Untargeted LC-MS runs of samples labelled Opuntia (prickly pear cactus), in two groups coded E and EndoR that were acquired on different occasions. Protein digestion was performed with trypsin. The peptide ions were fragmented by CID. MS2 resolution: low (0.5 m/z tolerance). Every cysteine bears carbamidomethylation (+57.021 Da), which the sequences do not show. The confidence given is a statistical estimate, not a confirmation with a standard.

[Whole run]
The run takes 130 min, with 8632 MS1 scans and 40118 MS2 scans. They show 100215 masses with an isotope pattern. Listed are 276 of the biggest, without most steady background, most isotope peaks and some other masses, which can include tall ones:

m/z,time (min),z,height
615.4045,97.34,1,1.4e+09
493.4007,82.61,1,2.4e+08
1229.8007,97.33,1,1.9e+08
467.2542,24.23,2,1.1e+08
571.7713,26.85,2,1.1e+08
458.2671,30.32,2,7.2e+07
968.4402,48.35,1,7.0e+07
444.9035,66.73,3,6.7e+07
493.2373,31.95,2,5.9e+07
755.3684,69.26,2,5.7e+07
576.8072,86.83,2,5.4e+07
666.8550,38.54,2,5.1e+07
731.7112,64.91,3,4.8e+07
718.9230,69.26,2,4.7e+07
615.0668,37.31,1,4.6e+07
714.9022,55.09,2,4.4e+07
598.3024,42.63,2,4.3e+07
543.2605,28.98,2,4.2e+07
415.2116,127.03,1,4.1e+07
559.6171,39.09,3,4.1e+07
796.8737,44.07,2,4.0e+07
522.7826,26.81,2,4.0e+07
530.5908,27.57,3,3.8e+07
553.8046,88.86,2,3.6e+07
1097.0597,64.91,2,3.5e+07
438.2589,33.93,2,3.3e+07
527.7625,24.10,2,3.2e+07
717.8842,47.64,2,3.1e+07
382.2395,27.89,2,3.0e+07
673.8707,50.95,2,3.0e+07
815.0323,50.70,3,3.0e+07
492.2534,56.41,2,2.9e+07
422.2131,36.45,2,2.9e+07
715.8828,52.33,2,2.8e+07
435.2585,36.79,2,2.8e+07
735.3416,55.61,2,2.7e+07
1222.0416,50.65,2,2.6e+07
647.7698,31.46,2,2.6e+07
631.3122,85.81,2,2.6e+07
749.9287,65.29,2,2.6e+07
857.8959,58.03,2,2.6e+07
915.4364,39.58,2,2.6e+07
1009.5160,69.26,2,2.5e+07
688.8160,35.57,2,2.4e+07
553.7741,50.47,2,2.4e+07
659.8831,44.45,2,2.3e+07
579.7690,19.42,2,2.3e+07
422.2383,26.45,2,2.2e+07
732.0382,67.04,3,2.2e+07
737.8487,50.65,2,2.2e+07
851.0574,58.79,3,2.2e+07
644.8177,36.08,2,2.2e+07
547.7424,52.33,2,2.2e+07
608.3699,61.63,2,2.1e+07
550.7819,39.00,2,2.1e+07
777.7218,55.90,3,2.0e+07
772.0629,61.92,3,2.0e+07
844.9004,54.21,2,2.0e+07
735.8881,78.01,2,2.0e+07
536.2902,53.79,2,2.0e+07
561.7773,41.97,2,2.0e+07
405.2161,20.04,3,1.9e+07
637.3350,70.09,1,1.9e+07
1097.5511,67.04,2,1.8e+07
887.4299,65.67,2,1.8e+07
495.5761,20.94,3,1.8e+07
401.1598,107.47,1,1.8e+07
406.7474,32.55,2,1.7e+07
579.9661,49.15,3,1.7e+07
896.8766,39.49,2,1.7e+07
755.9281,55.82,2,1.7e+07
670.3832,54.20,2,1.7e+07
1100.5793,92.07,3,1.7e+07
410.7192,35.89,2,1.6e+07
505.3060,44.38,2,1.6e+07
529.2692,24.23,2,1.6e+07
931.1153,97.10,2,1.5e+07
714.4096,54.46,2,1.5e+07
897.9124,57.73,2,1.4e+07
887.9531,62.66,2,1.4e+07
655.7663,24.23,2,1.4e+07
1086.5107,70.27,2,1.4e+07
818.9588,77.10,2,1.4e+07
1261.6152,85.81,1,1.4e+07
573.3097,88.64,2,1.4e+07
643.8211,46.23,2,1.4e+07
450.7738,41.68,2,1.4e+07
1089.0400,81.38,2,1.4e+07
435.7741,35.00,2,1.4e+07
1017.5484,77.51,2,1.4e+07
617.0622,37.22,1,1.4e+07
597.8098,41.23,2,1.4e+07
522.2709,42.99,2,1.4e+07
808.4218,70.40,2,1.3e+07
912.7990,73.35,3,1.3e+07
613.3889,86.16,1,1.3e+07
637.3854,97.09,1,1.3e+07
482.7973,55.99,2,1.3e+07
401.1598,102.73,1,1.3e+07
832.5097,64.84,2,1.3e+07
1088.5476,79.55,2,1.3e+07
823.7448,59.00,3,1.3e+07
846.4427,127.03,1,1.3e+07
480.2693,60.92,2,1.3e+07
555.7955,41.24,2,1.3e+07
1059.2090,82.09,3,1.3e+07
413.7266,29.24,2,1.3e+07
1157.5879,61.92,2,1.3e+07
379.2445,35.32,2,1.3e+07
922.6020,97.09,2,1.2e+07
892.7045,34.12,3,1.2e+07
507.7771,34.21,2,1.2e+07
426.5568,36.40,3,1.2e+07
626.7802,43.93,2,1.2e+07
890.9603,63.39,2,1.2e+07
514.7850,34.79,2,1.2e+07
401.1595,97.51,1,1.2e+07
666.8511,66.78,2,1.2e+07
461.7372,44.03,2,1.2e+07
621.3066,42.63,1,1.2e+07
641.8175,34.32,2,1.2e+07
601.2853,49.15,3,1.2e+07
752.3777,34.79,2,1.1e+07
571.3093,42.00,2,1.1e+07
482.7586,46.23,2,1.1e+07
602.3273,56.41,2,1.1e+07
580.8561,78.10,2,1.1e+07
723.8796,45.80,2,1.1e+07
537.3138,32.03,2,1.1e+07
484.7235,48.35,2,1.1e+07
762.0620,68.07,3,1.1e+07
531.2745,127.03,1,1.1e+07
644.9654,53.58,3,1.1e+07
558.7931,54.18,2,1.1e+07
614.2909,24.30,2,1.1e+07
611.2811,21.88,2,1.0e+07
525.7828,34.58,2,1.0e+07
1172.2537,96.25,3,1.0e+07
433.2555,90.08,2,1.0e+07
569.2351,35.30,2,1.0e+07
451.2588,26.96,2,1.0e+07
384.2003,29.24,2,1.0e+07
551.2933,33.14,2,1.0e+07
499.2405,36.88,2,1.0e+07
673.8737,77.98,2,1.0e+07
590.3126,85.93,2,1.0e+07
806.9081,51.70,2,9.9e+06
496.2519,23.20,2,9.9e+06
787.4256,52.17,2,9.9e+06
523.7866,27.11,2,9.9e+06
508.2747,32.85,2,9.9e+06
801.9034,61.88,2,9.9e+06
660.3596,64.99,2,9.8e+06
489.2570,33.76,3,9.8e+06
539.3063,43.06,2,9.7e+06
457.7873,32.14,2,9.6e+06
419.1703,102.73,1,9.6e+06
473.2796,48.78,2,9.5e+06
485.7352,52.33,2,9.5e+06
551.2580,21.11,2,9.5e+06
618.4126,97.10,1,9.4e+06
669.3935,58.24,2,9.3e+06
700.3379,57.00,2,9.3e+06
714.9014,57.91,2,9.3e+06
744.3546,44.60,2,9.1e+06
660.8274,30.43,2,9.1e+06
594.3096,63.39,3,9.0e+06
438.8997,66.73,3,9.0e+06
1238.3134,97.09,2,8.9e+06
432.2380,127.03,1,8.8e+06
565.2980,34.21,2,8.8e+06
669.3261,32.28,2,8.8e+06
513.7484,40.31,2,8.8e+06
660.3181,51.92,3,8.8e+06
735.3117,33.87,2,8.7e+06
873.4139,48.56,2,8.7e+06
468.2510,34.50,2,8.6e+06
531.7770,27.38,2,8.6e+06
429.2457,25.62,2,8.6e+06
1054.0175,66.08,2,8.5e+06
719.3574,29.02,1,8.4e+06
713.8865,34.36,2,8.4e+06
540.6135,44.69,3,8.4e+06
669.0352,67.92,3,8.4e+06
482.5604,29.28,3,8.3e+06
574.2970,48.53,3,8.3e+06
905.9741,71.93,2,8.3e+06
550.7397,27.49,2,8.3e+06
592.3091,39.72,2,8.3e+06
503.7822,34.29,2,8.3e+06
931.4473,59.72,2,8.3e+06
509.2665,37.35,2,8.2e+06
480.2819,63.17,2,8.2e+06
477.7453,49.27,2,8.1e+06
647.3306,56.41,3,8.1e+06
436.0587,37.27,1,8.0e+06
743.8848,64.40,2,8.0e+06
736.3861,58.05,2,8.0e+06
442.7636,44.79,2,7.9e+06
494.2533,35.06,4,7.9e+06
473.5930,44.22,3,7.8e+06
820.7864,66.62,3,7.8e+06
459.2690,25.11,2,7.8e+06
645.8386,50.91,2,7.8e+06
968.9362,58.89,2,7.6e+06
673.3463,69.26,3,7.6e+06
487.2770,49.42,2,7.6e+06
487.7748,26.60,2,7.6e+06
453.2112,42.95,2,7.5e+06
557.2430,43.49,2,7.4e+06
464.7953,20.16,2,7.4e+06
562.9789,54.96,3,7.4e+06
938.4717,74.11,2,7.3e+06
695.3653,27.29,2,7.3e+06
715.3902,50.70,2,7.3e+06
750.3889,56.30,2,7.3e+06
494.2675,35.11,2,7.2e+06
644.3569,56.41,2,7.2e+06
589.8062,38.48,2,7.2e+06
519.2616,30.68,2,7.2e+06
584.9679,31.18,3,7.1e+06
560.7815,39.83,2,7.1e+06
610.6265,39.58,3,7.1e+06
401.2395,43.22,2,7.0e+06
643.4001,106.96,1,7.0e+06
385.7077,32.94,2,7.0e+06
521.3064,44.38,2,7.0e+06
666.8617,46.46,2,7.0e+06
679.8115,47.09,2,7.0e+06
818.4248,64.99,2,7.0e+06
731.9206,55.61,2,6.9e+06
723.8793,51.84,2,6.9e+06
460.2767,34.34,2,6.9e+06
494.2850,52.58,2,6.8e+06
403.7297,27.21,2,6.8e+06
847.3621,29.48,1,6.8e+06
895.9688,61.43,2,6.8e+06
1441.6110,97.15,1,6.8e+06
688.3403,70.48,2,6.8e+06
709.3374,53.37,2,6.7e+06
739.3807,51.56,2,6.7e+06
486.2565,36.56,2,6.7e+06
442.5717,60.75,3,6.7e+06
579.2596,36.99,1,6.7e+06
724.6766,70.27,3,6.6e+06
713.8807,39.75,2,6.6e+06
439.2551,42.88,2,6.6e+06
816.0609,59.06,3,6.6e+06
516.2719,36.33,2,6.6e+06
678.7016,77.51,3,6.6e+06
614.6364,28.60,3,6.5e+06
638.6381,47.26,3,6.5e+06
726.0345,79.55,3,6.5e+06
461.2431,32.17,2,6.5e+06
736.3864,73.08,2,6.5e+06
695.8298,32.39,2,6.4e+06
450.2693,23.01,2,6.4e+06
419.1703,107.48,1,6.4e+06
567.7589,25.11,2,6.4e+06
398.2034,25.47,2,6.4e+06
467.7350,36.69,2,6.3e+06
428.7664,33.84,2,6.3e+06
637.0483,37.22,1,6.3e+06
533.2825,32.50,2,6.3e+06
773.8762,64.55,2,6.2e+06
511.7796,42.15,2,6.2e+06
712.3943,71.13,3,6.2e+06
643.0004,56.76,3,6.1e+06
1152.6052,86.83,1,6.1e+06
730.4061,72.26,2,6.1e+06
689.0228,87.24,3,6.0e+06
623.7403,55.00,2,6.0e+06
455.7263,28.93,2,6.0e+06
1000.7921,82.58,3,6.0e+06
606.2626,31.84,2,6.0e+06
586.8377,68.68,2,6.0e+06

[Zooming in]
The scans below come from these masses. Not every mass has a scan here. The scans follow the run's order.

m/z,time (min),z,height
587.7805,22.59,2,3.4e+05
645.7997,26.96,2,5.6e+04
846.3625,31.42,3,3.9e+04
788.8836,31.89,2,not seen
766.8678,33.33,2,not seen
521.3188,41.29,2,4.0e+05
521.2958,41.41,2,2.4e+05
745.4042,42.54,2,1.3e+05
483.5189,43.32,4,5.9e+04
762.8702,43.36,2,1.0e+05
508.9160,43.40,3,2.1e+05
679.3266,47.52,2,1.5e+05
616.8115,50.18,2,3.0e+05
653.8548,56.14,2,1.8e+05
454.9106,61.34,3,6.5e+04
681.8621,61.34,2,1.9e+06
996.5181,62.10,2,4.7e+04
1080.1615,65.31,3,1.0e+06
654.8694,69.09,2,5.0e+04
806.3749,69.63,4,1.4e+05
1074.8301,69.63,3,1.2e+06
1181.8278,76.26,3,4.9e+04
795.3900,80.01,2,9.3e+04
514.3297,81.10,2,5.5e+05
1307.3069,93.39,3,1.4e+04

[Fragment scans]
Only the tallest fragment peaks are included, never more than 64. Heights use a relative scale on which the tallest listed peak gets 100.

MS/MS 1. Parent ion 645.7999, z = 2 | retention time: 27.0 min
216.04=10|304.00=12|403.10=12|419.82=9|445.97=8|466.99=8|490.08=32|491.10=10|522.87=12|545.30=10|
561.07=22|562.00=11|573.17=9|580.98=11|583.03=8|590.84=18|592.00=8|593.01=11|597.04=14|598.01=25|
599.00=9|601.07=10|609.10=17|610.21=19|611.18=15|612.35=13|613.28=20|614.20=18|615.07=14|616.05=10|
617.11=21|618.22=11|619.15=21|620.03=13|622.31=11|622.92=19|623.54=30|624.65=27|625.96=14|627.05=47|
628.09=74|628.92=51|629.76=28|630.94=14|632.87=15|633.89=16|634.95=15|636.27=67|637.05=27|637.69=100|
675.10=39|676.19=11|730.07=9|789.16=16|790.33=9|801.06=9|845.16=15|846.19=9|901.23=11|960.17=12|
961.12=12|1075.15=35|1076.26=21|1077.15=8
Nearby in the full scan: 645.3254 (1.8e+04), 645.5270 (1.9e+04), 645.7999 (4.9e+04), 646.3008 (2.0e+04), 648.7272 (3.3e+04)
Suggested sequence: SQDDGLNASVER
Certainty: confident
Peaks accounted for:
  216.04 b2
  304.00 y2
  403.10 y3
  445.97 b4
  490.08 y4
  491.10 y4 iso1
  561.07 y5
  598.01 b6-18
  637.69 precursor-17^2
  675.10 y6
  676.19 y6 iso1
  730.07 b7
  801.06 b8
  845.16 y8
  846.19 y8 iso1
  960.17 y9
  1075.15 y10
  1076.26 y10 iso1

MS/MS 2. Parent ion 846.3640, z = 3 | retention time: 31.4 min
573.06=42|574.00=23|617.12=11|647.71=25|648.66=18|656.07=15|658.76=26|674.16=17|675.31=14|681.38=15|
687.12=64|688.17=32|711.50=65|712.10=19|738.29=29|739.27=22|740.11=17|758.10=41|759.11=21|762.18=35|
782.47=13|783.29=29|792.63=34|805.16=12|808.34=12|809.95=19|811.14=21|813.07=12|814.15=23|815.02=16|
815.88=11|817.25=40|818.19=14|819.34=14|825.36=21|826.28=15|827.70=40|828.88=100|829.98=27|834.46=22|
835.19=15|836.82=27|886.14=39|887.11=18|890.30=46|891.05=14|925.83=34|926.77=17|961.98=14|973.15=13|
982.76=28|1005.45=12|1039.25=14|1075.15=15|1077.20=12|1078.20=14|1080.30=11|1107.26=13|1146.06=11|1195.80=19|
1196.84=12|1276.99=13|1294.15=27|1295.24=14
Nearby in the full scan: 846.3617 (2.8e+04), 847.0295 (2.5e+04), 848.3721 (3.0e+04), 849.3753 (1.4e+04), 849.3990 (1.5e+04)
Suggested sequence: GGEQQSSSQDAAMAESSGAANPEAEK
Certainty: fairly confident
Peaks accounted for:
  573.06 y5
  656.07 b7-18
  674.16 b7
  687.12 y6
  688.17 y6 iso1
  758.10 y7
  759.11 y7 iso1
  817.25 b17-18^2
  886.14 y9
  887.11 y9 iso1
  890.30 b19^2
  925.83 b20^2
  973.15 y10
  982.76 b21^2
  1075.15 b11
  1195.80 b25^2

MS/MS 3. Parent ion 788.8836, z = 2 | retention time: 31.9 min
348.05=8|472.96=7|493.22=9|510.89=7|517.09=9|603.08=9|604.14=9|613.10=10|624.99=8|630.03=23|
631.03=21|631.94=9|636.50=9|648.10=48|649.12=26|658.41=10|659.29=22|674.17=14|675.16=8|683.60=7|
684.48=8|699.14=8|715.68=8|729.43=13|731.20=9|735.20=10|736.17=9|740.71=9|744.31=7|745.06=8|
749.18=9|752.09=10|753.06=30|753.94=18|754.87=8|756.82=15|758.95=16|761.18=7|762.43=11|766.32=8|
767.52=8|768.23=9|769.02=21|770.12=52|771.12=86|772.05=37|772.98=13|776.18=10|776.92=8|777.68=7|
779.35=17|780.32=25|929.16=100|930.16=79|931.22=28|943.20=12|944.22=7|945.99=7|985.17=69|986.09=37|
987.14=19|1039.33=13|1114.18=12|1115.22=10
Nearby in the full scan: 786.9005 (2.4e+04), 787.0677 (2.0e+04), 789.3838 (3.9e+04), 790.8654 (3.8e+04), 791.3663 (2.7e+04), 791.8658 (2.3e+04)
Suggested sequence: FLSDGQPGTAQNVDK
Certainty: tentative
Close rivals: FLSNGEPGTAQNVDK (doubtful)
Another sequence also explains some of the peaks.
Peaks accounted for under the best match:
  348.05 b3
  603.08 y5
  630.03 b6-18
  648.10 b6
  649.12 b6 iso1
  674.17 y6
  745.06 b7
  929.16 y9
  1039.33 y10-18

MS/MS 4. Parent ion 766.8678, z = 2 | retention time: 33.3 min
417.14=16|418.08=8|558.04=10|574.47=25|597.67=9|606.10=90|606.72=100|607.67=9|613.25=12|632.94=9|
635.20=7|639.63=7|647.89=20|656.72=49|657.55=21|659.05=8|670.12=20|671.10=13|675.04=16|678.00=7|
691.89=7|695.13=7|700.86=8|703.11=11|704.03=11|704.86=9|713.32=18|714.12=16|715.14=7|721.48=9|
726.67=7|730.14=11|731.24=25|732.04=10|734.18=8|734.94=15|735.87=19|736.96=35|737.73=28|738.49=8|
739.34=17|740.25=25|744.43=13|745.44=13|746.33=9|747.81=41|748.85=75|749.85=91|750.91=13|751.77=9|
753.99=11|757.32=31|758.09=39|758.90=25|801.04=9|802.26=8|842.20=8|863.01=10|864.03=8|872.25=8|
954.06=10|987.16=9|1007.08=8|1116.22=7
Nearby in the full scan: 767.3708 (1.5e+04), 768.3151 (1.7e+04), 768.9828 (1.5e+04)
Suggested sequence: GYTPQGQMGPVGANR
Certainty: confident
Peaks accounted for:
  417.14 y4
  558.04 y11^2
  606.72 y12^2
  613.25 y6
  656.72 y13^2
  758.09 precursor-18^2

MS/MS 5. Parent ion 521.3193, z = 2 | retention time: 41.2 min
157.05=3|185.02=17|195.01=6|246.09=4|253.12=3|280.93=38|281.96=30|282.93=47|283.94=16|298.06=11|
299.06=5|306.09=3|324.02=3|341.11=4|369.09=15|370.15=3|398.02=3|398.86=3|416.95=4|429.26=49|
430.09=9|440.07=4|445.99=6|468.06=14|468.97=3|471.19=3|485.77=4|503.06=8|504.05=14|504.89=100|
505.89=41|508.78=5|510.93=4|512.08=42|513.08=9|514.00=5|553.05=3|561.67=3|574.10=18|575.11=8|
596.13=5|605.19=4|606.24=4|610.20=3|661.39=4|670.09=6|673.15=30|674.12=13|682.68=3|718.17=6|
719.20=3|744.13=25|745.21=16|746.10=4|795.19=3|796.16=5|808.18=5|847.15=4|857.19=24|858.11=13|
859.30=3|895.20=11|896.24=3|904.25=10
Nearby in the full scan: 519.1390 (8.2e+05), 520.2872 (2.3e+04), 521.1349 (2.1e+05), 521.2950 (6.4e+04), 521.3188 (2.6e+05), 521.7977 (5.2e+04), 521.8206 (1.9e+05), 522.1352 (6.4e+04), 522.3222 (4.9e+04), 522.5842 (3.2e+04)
Suggested sequence: LALAVQEAVK
Certainty: confident
Peaks accounted for:
  157.05 a2
  185.02 b2
  246.09 y2
  298.06 b3
  341.11 a4
  369.09 b4
  370.15 b4 iso1
  429.26 y8^2
  445.99 y4
  468.06 b5
  468.97 b5 iso1
  512.08 precursor-18^2
  574.10 y5
  575.11 y5 iso1
  596.13 b6
  673.15 y6
  674.12 y6 iso1
  744.13 y7
  796.16 b8
  857.19 y8
  858.11 y8 iso1
  895.20 b9
  896.24 b9 iso1

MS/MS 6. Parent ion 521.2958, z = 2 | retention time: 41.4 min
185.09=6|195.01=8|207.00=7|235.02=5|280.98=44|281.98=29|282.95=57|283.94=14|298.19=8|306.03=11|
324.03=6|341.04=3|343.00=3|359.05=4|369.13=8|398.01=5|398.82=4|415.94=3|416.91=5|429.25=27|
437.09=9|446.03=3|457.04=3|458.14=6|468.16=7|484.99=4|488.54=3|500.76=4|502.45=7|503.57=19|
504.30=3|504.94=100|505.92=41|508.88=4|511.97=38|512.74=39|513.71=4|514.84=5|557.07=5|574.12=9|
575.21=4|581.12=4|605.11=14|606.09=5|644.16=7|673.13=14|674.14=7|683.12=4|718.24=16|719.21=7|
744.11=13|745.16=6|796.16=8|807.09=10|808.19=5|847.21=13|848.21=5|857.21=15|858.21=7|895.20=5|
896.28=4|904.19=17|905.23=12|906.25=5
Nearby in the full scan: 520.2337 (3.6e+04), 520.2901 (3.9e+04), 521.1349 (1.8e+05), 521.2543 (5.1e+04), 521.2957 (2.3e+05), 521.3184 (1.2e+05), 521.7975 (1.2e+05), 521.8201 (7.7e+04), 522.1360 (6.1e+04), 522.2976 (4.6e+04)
Suggested sequence: HGELFVLAR
Certainty: confident
Peaks accounted for:
  195.01 b2
  306.03 b3-18
  324.03 b3
  341.04 y3-18
  359.05 y3
  437.09 b4
  458.14 y4
  511.97 precursor-18^2
  605.11 y5
  606.09 y5 iso1
  683.12 b6
  718.24 y6
  719.21 y6 iso1
  796.16 b7
  847.21 y7
  848.21 y7 iso1
  904.19 y8
  905.23 y8 iso1

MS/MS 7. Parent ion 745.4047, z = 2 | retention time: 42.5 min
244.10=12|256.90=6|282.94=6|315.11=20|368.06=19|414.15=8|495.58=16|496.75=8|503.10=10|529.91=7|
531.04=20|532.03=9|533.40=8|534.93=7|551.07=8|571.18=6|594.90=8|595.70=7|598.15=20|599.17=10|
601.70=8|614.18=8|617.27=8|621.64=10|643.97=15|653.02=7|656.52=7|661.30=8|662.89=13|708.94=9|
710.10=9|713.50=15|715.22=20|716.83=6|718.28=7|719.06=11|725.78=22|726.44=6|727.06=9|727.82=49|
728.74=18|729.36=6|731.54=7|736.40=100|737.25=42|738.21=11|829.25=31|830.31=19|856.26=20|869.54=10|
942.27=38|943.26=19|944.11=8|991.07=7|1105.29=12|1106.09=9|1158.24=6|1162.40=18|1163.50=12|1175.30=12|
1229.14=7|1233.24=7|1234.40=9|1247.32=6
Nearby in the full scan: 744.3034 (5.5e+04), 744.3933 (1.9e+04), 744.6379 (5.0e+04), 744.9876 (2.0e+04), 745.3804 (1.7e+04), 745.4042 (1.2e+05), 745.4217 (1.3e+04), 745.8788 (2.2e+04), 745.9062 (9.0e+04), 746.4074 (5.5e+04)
Suggested sequence: QGAAGYINTTVVAPK
Certainty: confident
Peaks accounted for:
  244.10 y2
  256.90 b3
  315.11 y3
  368.06 b5-17
  414.15 y4
  529.91 b6-18
  531.04 b6-17
  532.03 b6-17 iso1
  614.18 y6
  617.27 y12^2
  643.97 b7-17 or y13-18^2
  661.30 b7
  715.22 y7
  736.40 precursor-18^2
  829.25 y8
  830.31 y8 iso1
  942.27 y9
  943.26 y9 iso1
  1105.29 y10
  1106.09 y10 iso1
  1158.24 b12-17
  1162.40 y11
  1163.50 y11 iso1
  1175.30 b12

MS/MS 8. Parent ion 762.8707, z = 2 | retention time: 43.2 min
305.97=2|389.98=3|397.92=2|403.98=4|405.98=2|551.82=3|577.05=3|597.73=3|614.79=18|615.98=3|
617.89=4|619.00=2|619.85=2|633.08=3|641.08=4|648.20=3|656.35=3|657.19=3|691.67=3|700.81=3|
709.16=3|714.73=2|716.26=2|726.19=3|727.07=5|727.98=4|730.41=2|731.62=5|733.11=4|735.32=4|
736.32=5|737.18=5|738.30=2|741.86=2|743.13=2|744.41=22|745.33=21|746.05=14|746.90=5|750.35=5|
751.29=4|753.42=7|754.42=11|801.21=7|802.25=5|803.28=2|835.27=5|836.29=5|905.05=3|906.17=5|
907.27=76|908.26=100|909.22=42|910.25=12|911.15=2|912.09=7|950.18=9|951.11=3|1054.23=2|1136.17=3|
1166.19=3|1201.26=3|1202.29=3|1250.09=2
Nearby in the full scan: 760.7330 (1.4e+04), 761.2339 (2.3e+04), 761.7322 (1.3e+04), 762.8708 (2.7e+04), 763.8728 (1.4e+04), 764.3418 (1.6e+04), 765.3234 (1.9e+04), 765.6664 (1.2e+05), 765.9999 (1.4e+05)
Suggested sequence: HGEFSTTFSAAIEK
Certainty: fairly confident
Peaks accounted for:
  305.97 b3-18
  907.27 b8

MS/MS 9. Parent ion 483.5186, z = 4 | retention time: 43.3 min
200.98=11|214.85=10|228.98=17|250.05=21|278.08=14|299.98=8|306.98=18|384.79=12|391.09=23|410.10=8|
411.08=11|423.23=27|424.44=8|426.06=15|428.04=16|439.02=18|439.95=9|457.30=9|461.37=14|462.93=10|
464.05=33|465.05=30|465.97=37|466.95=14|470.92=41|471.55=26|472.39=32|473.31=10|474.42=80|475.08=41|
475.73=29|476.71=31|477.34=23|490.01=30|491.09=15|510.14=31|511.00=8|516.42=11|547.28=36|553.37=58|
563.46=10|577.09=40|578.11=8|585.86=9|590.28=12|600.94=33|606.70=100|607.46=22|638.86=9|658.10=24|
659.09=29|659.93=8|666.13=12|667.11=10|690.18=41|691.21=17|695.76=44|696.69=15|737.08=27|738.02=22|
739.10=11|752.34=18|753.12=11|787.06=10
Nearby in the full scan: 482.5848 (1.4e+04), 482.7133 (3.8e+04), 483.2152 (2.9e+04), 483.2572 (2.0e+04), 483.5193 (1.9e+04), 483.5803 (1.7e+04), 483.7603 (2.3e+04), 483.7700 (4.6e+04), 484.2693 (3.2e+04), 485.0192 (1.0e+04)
Suggested sequence: none found

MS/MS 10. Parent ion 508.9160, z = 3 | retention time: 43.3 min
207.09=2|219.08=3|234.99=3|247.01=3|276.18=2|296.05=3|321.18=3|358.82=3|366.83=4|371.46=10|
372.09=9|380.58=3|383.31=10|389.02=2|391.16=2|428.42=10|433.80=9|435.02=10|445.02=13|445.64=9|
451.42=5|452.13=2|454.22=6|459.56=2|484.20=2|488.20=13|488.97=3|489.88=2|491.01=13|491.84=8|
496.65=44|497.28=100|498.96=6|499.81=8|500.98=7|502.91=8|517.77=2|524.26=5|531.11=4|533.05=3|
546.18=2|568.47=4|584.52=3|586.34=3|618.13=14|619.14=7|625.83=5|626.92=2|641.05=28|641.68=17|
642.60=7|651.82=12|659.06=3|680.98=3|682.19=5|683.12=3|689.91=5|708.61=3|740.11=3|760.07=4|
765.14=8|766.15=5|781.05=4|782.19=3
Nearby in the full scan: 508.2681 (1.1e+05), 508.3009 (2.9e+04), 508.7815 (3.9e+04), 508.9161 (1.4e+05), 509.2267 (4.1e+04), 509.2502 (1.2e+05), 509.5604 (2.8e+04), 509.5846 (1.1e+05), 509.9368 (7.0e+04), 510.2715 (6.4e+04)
Suggested sequence: HGEFSTTFSAAIEK
Certainty: confident
Peaks accounted for:
  276.18 y2
  383.31 y7^2
  433.80 y8^2
  497.28 b9^2
  618.13 y6
  619.14 y6 iso1

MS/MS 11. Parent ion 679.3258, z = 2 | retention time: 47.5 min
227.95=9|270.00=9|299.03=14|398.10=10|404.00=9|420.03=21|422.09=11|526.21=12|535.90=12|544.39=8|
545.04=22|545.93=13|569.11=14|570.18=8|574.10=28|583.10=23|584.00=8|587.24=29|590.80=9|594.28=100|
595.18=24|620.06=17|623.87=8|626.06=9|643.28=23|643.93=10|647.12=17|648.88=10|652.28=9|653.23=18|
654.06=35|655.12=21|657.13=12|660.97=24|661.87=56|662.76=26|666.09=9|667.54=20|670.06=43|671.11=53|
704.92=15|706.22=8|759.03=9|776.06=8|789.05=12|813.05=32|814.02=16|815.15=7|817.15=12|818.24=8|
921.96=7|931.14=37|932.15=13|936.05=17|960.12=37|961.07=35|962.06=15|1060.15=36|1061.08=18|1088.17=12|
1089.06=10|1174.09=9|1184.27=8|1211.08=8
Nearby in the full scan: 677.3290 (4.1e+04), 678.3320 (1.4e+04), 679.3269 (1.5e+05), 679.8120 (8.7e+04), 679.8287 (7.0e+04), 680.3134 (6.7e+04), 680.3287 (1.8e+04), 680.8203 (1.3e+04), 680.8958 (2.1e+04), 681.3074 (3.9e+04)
Suggested sequence: AVVQFEDFQM[Oxidation]K
Certainty: confident
Peaks accounted for:
  270.00 b3
  398.10 b4
  404.00 y3-18
  422.09 y3
  545.04 b5
  569.11 y4
  594.28 y9^2
  657.13 b6-17
  666.09 y5-18
  670.06 precursor-18^2
  671.11 precursor-17^2
  789.05 b7
  813.05 y6
  814.02 y6 iso1
  936.05 b8
  960.12 y7
  1088.17 y8
  1089.06 y8 iso1

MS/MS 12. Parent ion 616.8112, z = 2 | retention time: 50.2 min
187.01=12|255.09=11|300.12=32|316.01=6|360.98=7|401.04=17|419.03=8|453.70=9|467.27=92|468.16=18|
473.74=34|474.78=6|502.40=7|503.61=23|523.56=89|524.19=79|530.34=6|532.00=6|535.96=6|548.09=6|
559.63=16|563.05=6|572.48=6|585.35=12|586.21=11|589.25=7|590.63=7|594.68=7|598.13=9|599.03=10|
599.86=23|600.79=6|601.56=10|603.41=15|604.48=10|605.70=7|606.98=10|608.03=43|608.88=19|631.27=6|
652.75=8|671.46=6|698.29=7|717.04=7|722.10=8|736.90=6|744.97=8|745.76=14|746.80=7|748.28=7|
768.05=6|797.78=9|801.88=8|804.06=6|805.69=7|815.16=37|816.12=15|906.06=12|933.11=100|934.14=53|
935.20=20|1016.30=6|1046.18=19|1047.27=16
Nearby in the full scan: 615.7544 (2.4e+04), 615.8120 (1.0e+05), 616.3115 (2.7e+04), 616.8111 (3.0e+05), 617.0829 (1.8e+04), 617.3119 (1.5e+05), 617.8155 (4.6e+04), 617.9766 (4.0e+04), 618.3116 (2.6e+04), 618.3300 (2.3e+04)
Suggested sequence: SVLPNPEDFSK
Certainty: tentative
Peaks accounted for:
  187.01 b2
  300.12 b3
  467.27 y8^2
  523.56 y9^2
  606.98 y5-18
  722.10 y6
  933.11 y8
  934.14 y8 iso1
  1046.18 y9

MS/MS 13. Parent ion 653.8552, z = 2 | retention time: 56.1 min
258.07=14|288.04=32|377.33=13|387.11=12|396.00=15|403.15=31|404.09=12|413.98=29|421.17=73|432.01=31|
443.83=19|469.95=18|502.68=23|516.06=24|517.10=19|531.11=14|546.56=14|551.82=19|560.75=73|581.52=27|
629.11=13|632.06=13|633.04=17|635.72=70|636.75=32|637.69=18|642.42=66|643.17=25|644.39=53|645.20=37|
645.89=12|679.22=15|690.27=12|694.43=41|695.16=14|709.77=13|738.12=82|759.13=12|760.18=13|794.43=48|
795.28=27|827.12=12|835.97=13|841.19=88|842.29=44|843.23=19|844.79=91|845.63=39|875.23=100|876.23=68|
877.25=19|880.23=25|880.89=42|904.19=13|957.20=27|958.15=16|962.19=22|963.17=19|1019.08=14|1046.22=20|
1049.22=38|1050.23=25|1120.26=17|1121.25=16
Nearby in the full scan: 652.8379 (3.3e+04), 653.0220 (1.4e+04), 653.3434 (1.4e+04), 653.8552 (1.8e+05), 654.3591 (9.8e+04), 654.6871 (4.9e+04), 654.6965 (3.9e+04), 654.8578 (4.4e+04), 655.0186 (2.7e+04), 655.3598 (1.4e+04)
Suggested sequence: SGISSPVYIDLR
Certainty: confident
Peaks accounted for:
  258.07 b3
  288.04 y2
  403.15 y3
  413.98 b5-18
  432.01 b5
  516.06 y4
  644.39 precursor-18^2
  679.22 y5
  875.23 y7
  876.23 y7 iso1
  904.19 b9
  962.19 y8
  1049.22 y9
  1050.23 y9 iso1

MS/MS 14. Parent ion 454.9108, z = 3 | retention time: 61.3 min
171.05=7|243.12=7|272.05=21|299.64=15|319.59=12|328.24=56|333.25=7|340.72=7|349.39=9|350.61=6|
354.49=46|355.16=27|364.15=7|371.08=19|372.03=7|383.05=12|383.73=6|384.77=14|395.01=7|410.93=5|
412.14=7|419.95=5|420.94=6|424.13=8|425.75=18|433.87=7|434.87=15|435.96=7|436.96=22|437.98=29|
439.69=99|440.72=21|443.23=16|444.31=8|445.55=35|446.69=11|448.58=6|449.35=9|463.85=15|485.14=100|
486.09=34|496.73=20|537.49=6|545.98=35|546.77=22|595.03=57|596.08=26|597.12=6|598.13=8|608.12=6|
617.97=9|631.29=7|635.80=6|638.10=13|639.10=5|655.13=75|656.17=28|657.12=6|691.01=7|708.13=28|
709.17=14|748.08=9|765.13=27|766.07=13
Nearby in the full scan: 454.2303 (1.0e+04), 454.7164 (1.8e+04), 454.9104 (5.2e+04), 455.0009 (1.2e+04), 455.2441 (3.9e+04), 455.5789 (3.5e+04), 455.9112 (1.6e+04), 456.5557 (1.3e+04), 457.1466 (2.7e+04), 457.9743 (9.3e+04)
Suggested sequence: FFDNAIGINVPR
Certainty: confident
Peaks accounted for:
  272.05 y2
  299.64 y5^2
  328.24 y6^2
  354.49 b6^2
  371.08 y3
  383.05 b7^2
  384.77 y7^2
  439.69 b8^2
  485.14 y4
  486.09 y4 iso1
  496.73 b9^2
  545.98 b10^2
  595.03 b5
  596.08 b5 iso1
  598.13 y5
  608.12 y11^2
  655.13 y6
  656.17 y6 iso1
  708.13 b6
  709.17 b6 iso1
  765.13 b7
  766.07 b7 iso1

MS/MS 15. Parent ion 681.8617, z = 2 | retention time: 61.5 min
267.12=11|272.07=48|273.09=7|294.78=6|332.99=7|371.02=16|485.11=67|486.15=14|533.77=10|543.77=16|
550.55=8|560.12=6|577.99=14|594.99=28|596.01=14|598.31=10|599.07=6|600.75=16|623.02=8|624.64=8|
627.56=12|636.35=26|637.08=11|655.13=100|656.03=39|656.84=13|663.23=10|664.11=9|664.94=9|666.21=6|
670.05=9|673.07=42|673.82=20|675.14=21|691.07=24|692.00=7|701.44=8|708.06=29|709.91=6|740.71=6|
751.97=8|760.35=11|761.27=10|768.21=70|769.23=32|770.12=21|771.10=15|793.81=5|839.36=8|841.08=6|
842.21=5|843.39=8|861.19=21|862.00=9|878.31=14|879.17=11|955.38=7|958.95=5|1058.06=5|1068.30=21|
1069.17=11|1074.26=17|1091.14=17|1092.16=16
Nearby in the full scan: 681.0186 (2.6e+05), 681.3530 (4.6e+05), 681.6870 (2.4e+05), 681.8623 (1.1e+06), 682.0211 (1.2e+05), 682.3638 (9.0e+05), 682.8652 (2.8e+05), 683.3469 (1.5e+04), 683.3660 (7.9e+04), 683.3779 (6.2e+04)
Same neutral mass as scan 14, at another charge and at about the same time. Recurring here: that scan's b5, b6, y2, y3, y4 and y6.
Suggested sequence: FFDNAIGINVPR
Certainty: confident
Peaks accounted for:
  272.07 y2
  294.78 b2
  371.02 y3
  485.11 y4
  486.15 y4 iso1
  577.99 b5-17
  594.99 b5
  596.01 b5 iso1
  655.13 y6
  656.03 y6 iso1
  691.07 b6-17
  692.00 b6-17 iso1
  708.06 b6
  768.21 y7
  769.23 y7 iso1
  839.36 y8
  861.19 b8-17
  862.00 b8-17 iso1
  878.31 b8
  1068.30 y10
  1069.17 y10 iso1
  1074.26 b10-17

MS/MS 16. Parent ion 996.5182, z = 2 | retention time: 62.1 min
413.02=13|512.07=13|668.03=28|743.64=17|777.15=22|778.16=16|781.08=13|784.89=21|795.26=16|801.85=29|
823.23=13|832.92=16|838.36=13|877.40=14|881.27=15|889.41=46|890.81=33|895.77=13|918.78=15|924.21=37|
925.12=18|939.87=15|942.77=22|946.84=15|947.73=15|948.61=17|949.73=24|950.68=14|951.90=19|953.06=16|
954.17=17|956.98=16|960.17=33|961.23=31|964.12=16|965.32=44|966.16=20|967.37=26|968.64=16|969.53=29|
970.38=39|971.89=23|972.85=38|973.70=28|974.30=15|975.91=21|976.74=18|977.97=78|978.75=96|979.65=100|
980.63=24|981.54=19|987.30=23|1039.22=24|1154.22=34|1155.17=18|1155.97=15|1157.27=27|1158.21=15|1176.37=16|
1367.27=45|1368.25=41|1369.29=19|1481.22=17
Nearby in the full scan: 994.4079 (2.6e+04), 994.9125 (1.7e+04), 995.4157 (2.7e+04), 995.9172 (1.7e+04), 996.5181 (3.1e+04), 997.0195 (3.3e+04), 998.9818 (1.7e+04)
Suggested sequence: VDILAINVDDEELSYKR
Certainty: confident
Peaks accounted for:
  413.02 a4
  512.07 b5
  777.15 y6-18
  795.26 y6
  832.92 y14^2
  838.36 b8
  889.41 y15^2
  924.21 y7
  925.12 y7 iso1
  946.84 y16^2
  987.30 precursor-18^2
  1039.22 y8
  1154.22 y9
  1155.17 y9 iso1
  1367.27 y11
  1368.25 y11 iso1

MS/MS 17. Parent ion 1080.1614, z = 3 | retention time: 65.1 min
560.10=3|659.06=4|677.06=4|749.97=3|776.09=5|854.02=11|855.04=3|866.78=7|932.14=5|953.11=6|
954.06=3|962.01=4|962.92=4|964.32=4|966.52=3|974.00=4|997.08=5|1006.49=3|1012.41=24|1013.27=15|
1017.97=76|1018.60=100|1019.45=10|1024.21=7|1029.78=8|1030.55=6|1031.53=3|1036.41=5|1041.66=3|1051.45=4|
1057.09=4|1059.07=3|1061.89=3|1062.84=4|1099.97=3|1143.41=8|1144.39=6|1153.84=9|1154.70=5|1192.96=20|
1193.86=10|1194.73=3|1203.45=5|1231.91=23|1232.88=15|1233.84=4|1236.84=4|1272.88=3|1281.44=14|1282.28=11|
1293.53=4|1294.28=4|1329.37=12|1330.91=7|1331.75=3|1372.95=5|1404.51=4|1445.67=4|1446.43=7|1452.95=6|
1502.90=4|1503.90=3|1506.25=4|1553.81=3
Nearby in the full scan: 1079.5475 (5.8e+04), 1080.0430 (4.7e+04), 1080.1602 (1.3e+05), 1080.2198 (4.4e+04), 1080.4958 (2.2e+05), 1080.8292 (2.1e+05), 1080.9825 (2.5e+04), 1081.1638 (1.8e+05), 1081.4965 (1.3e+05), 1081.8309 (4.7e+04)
Suggested sequence: DAPM[Oxidation]FVVGVNEHEYKPDLDIVSNASCTTN
Certainty: confident
Peaks accounted for:
  1012.41 y27-18^3
  1017.97 y27^3
  1143.41 b20^2
  1153.84 y20^2
  1192.96 b21^2
  1231.91 y22^2
  1236.84 b22^2
  1281.44 y23^2
  1329.37 b24^2

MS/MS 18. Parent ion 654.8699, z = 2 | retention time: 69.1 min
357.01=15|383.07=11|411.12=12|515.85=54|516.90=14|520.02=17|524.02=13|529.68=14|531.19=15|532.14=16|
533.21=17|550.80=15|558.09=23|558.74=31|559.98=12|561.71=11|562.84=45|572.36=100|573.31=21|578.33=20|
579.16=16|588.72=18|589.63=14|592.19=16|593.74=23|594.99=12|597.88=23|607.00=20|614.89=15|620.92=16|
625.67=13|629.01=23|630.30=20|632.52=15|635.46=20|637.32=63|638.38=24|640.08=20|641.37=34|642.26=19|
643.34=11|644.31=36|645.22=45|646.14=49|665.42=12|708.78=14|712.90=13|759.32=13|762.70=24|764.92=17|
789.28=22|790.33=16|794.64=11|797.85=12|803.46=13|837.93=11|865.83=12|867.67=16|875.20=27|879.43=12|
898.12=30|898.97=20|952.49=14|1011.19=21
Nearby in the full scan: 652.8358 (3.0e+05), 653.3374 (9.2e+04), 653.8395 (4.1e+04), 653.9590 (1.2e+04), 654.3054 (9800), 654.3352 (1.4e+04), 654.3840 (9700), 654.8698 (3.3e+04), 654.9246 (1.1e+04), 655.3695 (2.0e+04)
Suggested sequence: LALLPHGSPSGLF
Certainty: confident
Peaks accounted for:
  383.07 a4
  411.12 b4
  515.85 b11^2
  520.02 y5
  562.84 y11^2
  572.36 b12^2
  607.00 y6
  645.22 b6
  789.28 b8
  898.12 y9
  898.97 y9 iso1
  1011.19 y10

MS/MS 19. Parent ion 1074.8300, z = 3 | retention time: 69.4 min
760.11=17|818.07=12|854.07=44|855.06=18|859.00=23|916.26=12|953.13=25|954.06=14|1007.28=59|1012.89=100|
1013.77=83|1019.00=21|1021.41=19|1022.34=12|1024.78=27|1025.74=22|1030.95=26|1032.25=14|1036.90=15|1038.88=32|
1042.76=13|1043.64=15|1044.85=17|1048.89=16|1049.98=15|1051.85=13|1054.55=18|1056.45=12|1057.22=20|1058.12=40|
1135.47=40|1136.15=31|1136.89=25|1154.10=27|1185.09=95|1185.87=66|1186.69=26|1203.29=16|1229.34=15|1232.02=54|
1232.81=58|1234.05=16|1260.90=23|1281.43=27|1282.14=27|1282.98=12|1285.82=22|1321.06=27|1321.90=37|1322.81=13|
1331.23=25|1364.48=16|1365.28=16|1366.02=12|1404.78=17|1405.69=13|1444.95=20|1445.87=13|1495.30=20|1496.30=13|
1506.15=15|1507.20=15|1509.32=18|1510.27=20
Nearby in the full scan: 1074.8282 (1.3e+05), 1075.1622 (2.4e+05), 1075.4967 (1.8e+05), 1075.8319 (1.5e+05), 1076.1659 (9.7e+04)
Compared with scan 17, the neutral mass is about 15.99 Da lighter. Recurring here: that scan's y20^2, y22^2 and y23^2. Moved by the same mass, divided by the ion's charge: that scan's b20^2 to 1135.47, b21^2 to 1185.09, b24^2 to 1321.06.
Suggested sequence: DAPMFVVGVNEHEYKPDLDIVSNASCTTN
Certainty: confident
Peaks accounted for:
  760.11 b7
  818.07 y15^2
  854.07 y8
  855.06 y8 iso1
  859.00 b15^2
  916.26 b9
  953.13 y9
  954.06 y9 iso1
  1021.41 b18^2
  1032.25 y18^2
  1135.47 b20^2
  1154.10 y20^2
  1185.09 b21^2
  1203.29 y21^2
  1232.02 y22^2
  1281.43 y23^2
  1321.06 b24^2
  1331.23 y24^2
  1364.48 b25^2
  1404.78 y25^2
  1495.30 b27^2

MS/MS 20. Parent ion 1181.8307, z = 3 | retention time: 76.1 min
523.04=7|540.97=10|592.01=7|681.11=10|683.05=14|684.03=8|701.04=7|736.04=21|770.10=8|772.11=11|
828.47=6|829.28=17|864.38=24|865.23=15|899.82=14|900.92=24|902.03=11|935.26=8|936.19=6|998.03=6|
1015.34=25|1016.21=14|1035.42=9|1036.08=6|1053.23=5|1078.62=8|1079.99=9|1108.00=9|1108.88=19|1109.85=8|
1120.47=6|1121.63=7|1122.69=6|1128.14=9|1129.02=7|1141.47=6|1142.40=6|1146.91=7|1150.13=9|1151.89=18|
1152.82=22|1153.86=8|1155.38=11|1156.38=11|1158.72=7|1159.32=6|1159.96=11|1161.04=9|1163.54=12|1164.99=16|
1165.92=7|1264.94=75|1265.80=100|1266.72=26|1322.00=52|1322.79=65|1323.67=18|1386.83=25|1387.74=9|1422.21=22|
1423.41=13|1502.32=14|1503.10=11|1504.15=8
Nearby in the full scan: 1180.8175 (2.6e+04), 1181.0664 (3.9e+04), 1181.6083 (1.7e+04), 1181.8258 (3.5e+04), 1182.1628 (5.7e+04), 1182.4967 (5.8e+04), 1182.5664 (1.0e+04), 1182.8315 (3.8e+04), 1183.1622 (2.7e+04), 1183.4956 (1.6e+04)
Suggested sequence: [Gln->pyro-Glu]-QAQETCAENPESGECAAAWDEVEEVSAAASHAR
Certainty: confident
Peaks accounted for:
  540.97 y5 or b5
  683.05 y7 or b6-18
  701.04 b6
  770.10 y8
  772.11 b7
  864.38 y16^2 or b16-18^2
  899.82 y17^2 or b17-18^2
  900.92 b8
  902.03 b8 iso1
  1015.34 y19^2 or b9
  1035.42 y29^3
  1079.99 y20^2
  1108.88 y21^2
  1151.89 y22^2
  1159.32 b21^2
  1264.94 y24^2
  1322.00 y25^2
  1386.83 y26^2
  1422.21 y27^2 or b26-18^2
  1502.32 y28^2 or b28^2

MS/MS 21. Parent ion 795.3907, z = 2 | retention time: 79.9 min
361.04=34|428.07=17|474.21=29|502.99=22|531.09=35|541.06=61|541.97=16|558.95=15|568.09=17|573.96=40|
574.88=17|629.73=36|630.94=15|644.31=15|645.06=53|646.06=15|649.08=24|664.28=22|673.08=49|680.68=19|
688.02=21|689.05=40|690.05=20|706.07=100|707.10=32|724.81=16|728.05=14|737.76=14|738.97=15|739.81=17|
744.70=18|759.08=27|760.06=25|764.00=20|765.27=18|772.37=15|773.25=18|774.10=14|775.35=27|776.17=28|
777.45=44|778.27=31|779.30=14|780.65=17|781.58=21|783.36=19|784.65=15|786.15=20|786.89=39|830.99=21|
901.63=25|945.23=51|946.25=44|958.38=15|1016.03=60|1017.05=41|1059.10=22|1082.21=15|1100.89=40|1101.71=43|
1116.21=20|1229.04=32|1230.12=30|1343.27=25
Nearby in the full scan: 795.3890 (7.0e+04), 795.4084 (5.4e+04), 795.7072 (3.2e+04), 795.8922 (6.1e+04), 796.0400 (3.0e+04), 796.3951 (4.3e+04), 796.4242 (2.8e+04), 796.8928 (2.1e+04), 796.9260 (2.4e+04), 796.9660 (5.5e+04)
Suggested sequence: [Acetyl]-AEMEAAGEDLGLLTK
Certainty: confident
Peaks accounted for:
  361.04 y3
  474.21 y4
  502.99 b4
  531.09 y5
  573.96 b5
  574.88 b5 iso1
  644.31 y6
  645.06 b6
  646.06 b6 iso1
  738.97 y14^2
  759.08 y7
  786.15 precursor-18^2
  830.99 b8
  945.23 y9
  1059.10 b10
  1116.21 b11

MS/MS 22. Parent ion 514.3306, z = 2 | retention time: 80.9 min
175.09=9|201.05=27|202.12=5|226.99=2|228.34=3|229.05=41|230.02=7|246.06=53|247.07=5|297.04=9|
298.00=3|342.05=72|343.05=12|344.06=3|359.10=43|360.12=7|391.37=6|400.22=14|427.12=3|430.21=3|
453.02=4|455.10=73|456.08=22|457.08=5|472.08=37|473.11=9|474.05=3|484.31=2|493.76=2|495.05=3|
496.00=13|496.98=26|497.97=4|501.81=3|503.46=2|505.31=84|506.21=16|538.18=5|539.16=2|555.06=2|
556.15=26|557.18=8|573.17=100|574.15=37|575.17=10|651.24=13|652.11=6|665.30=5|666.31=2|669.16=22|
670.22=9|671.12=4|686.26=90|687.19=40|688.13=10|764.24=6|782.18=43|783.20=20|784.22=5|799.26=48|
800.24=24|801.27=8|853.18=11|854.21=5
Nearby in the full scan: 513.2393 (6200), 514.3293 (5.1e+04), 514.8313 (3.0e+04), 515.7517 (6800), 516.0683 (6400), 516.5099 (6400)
Suggested sequence: DLLLTLLAR
Certainty: confident
Peaks accounted for:
  175.09 y1
  201.05 a2
  229.05 b2
  246.06 y2
  342.05 b3
  359.10 y3
  360.12 y3 iso1
  400.22 y7^2
  455.10 b4
  456.08 b4 iso1
  472.08 y4
  473.11 y4 iso1
  505.31 precursor-18^2
  538.18 b5-18
  539.16 b5-18 iso1
  556.15 b5
  557.18 b5 iso1
  573.17 y5
  574.15 y5 iso1
  651.24 b6-18
  652.11 b6-18 iso1
  669.16 b6
  670.22 b6 iso1
  686.26 y6
  687.19 y6 iso1
  764.24 b7-18
  782.18 b7
  783.20 b7 iso1
  799.26 y7
  800.24 y7 iso1
  853.18 b8
  854.21 b8 iso1

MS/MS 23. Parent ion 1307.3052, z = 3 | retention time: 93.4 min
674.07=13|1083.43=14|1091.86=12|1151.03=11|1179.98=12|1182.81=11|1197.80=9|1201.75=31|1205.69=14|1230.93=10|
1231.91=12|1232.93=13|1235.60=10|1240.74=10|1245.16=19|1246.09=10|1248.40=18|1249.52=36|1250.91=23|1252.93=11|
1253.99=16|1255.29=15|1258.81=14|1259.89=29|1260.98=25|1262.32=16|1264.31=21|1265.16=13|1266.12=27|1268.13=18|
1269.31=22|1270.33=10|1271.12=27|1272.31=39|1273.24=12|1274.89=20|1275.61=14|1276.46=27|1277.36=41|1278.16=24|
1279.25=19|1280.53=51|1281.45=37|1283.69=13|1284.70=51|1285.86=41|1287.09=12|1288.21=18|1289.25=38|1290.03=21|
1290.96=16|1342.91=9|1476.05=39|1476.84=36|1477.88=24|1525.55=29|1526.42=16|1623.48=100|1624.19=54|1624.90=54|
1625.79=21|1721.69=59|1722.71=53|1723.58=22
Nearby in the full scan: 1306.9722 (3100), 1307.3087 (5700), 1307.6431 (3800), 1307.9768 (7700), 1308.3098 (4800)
Suggested sequence: LADLVEEHAEELAALDAMDAGKLYVMGKSM[Oxidation]DIPAGAR at M+3
Certainty: doubtful
Close rivals: LADLVEEHAEELAALDAMDAGKLYVM[Oxidation]GKSMDIPAGAR at M+3 (doubtful)
Too few site-determining ions to place the modification firmly.
Peaks accounted for under the best match:
  1083.43 b21^2
  1245.16 y35^3
  1249.52 y12
  1284.70 y25^2
  1624.90 y15
  1625.79 y15 iso1

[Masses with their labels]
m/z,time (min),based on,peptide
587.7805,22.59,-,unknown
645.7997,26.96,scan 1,SQDDGLNASVER
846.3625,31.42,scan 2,GGEQQSSSQDAAMAESSGAANPEAEK
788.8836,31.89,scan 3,FLSDGQPGTAQNVDK (only a guess)
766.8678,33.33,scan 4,GYTPQGQMGPVGANR
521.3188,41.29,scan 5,LALAVQEAVK
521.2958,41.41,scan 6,HGELFVLAR
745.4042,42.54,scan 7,QGAAGYINTTVVAPK
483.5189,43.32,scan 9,unknown
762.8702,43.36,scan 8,HGEFSTTFSAAIEK
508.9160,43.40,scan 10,HGEFSTTFSAAIEK
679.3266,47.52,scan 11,AVVQFEDFQM[Oxidation]K
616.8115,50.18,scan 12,SVLPNPEDFSK (only a guess)
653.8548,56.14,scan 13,SGISSPVYIDLR
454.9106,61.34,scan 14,FFDNAIGINVPR
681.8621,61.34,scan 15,FFDNAIGINVPR
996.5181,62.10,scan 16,VDILAINVDDEELSYKR
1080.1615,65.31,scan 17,DAPM[Oxidation]FVVGVNEHEYKPDLDIVSNASCTTN
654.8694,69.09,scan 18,LALLPHGSPSGLF
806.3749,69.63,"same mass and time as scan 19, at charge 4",DAPMFVVGVNEHEYKPDLDIVSNASCTTN
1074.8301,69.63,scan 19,DAPMFVVGVNEHEYKPDLDIVSNASCTTN
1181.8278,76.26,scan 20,[Gln->pyro-Glu]-QAQETCAENPESGECAAAWDEVEEVSAAASHAR
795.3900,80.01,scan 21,[Acetyl]-AEMEAAGEDLGLLTK
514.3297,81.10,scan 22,DLLLTLLAR
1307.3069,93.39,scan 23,LADLVEEHAEELAALDAMDAGKLYVMGKSM[Oxidation]DIPAGAR at M+3 (only a guess)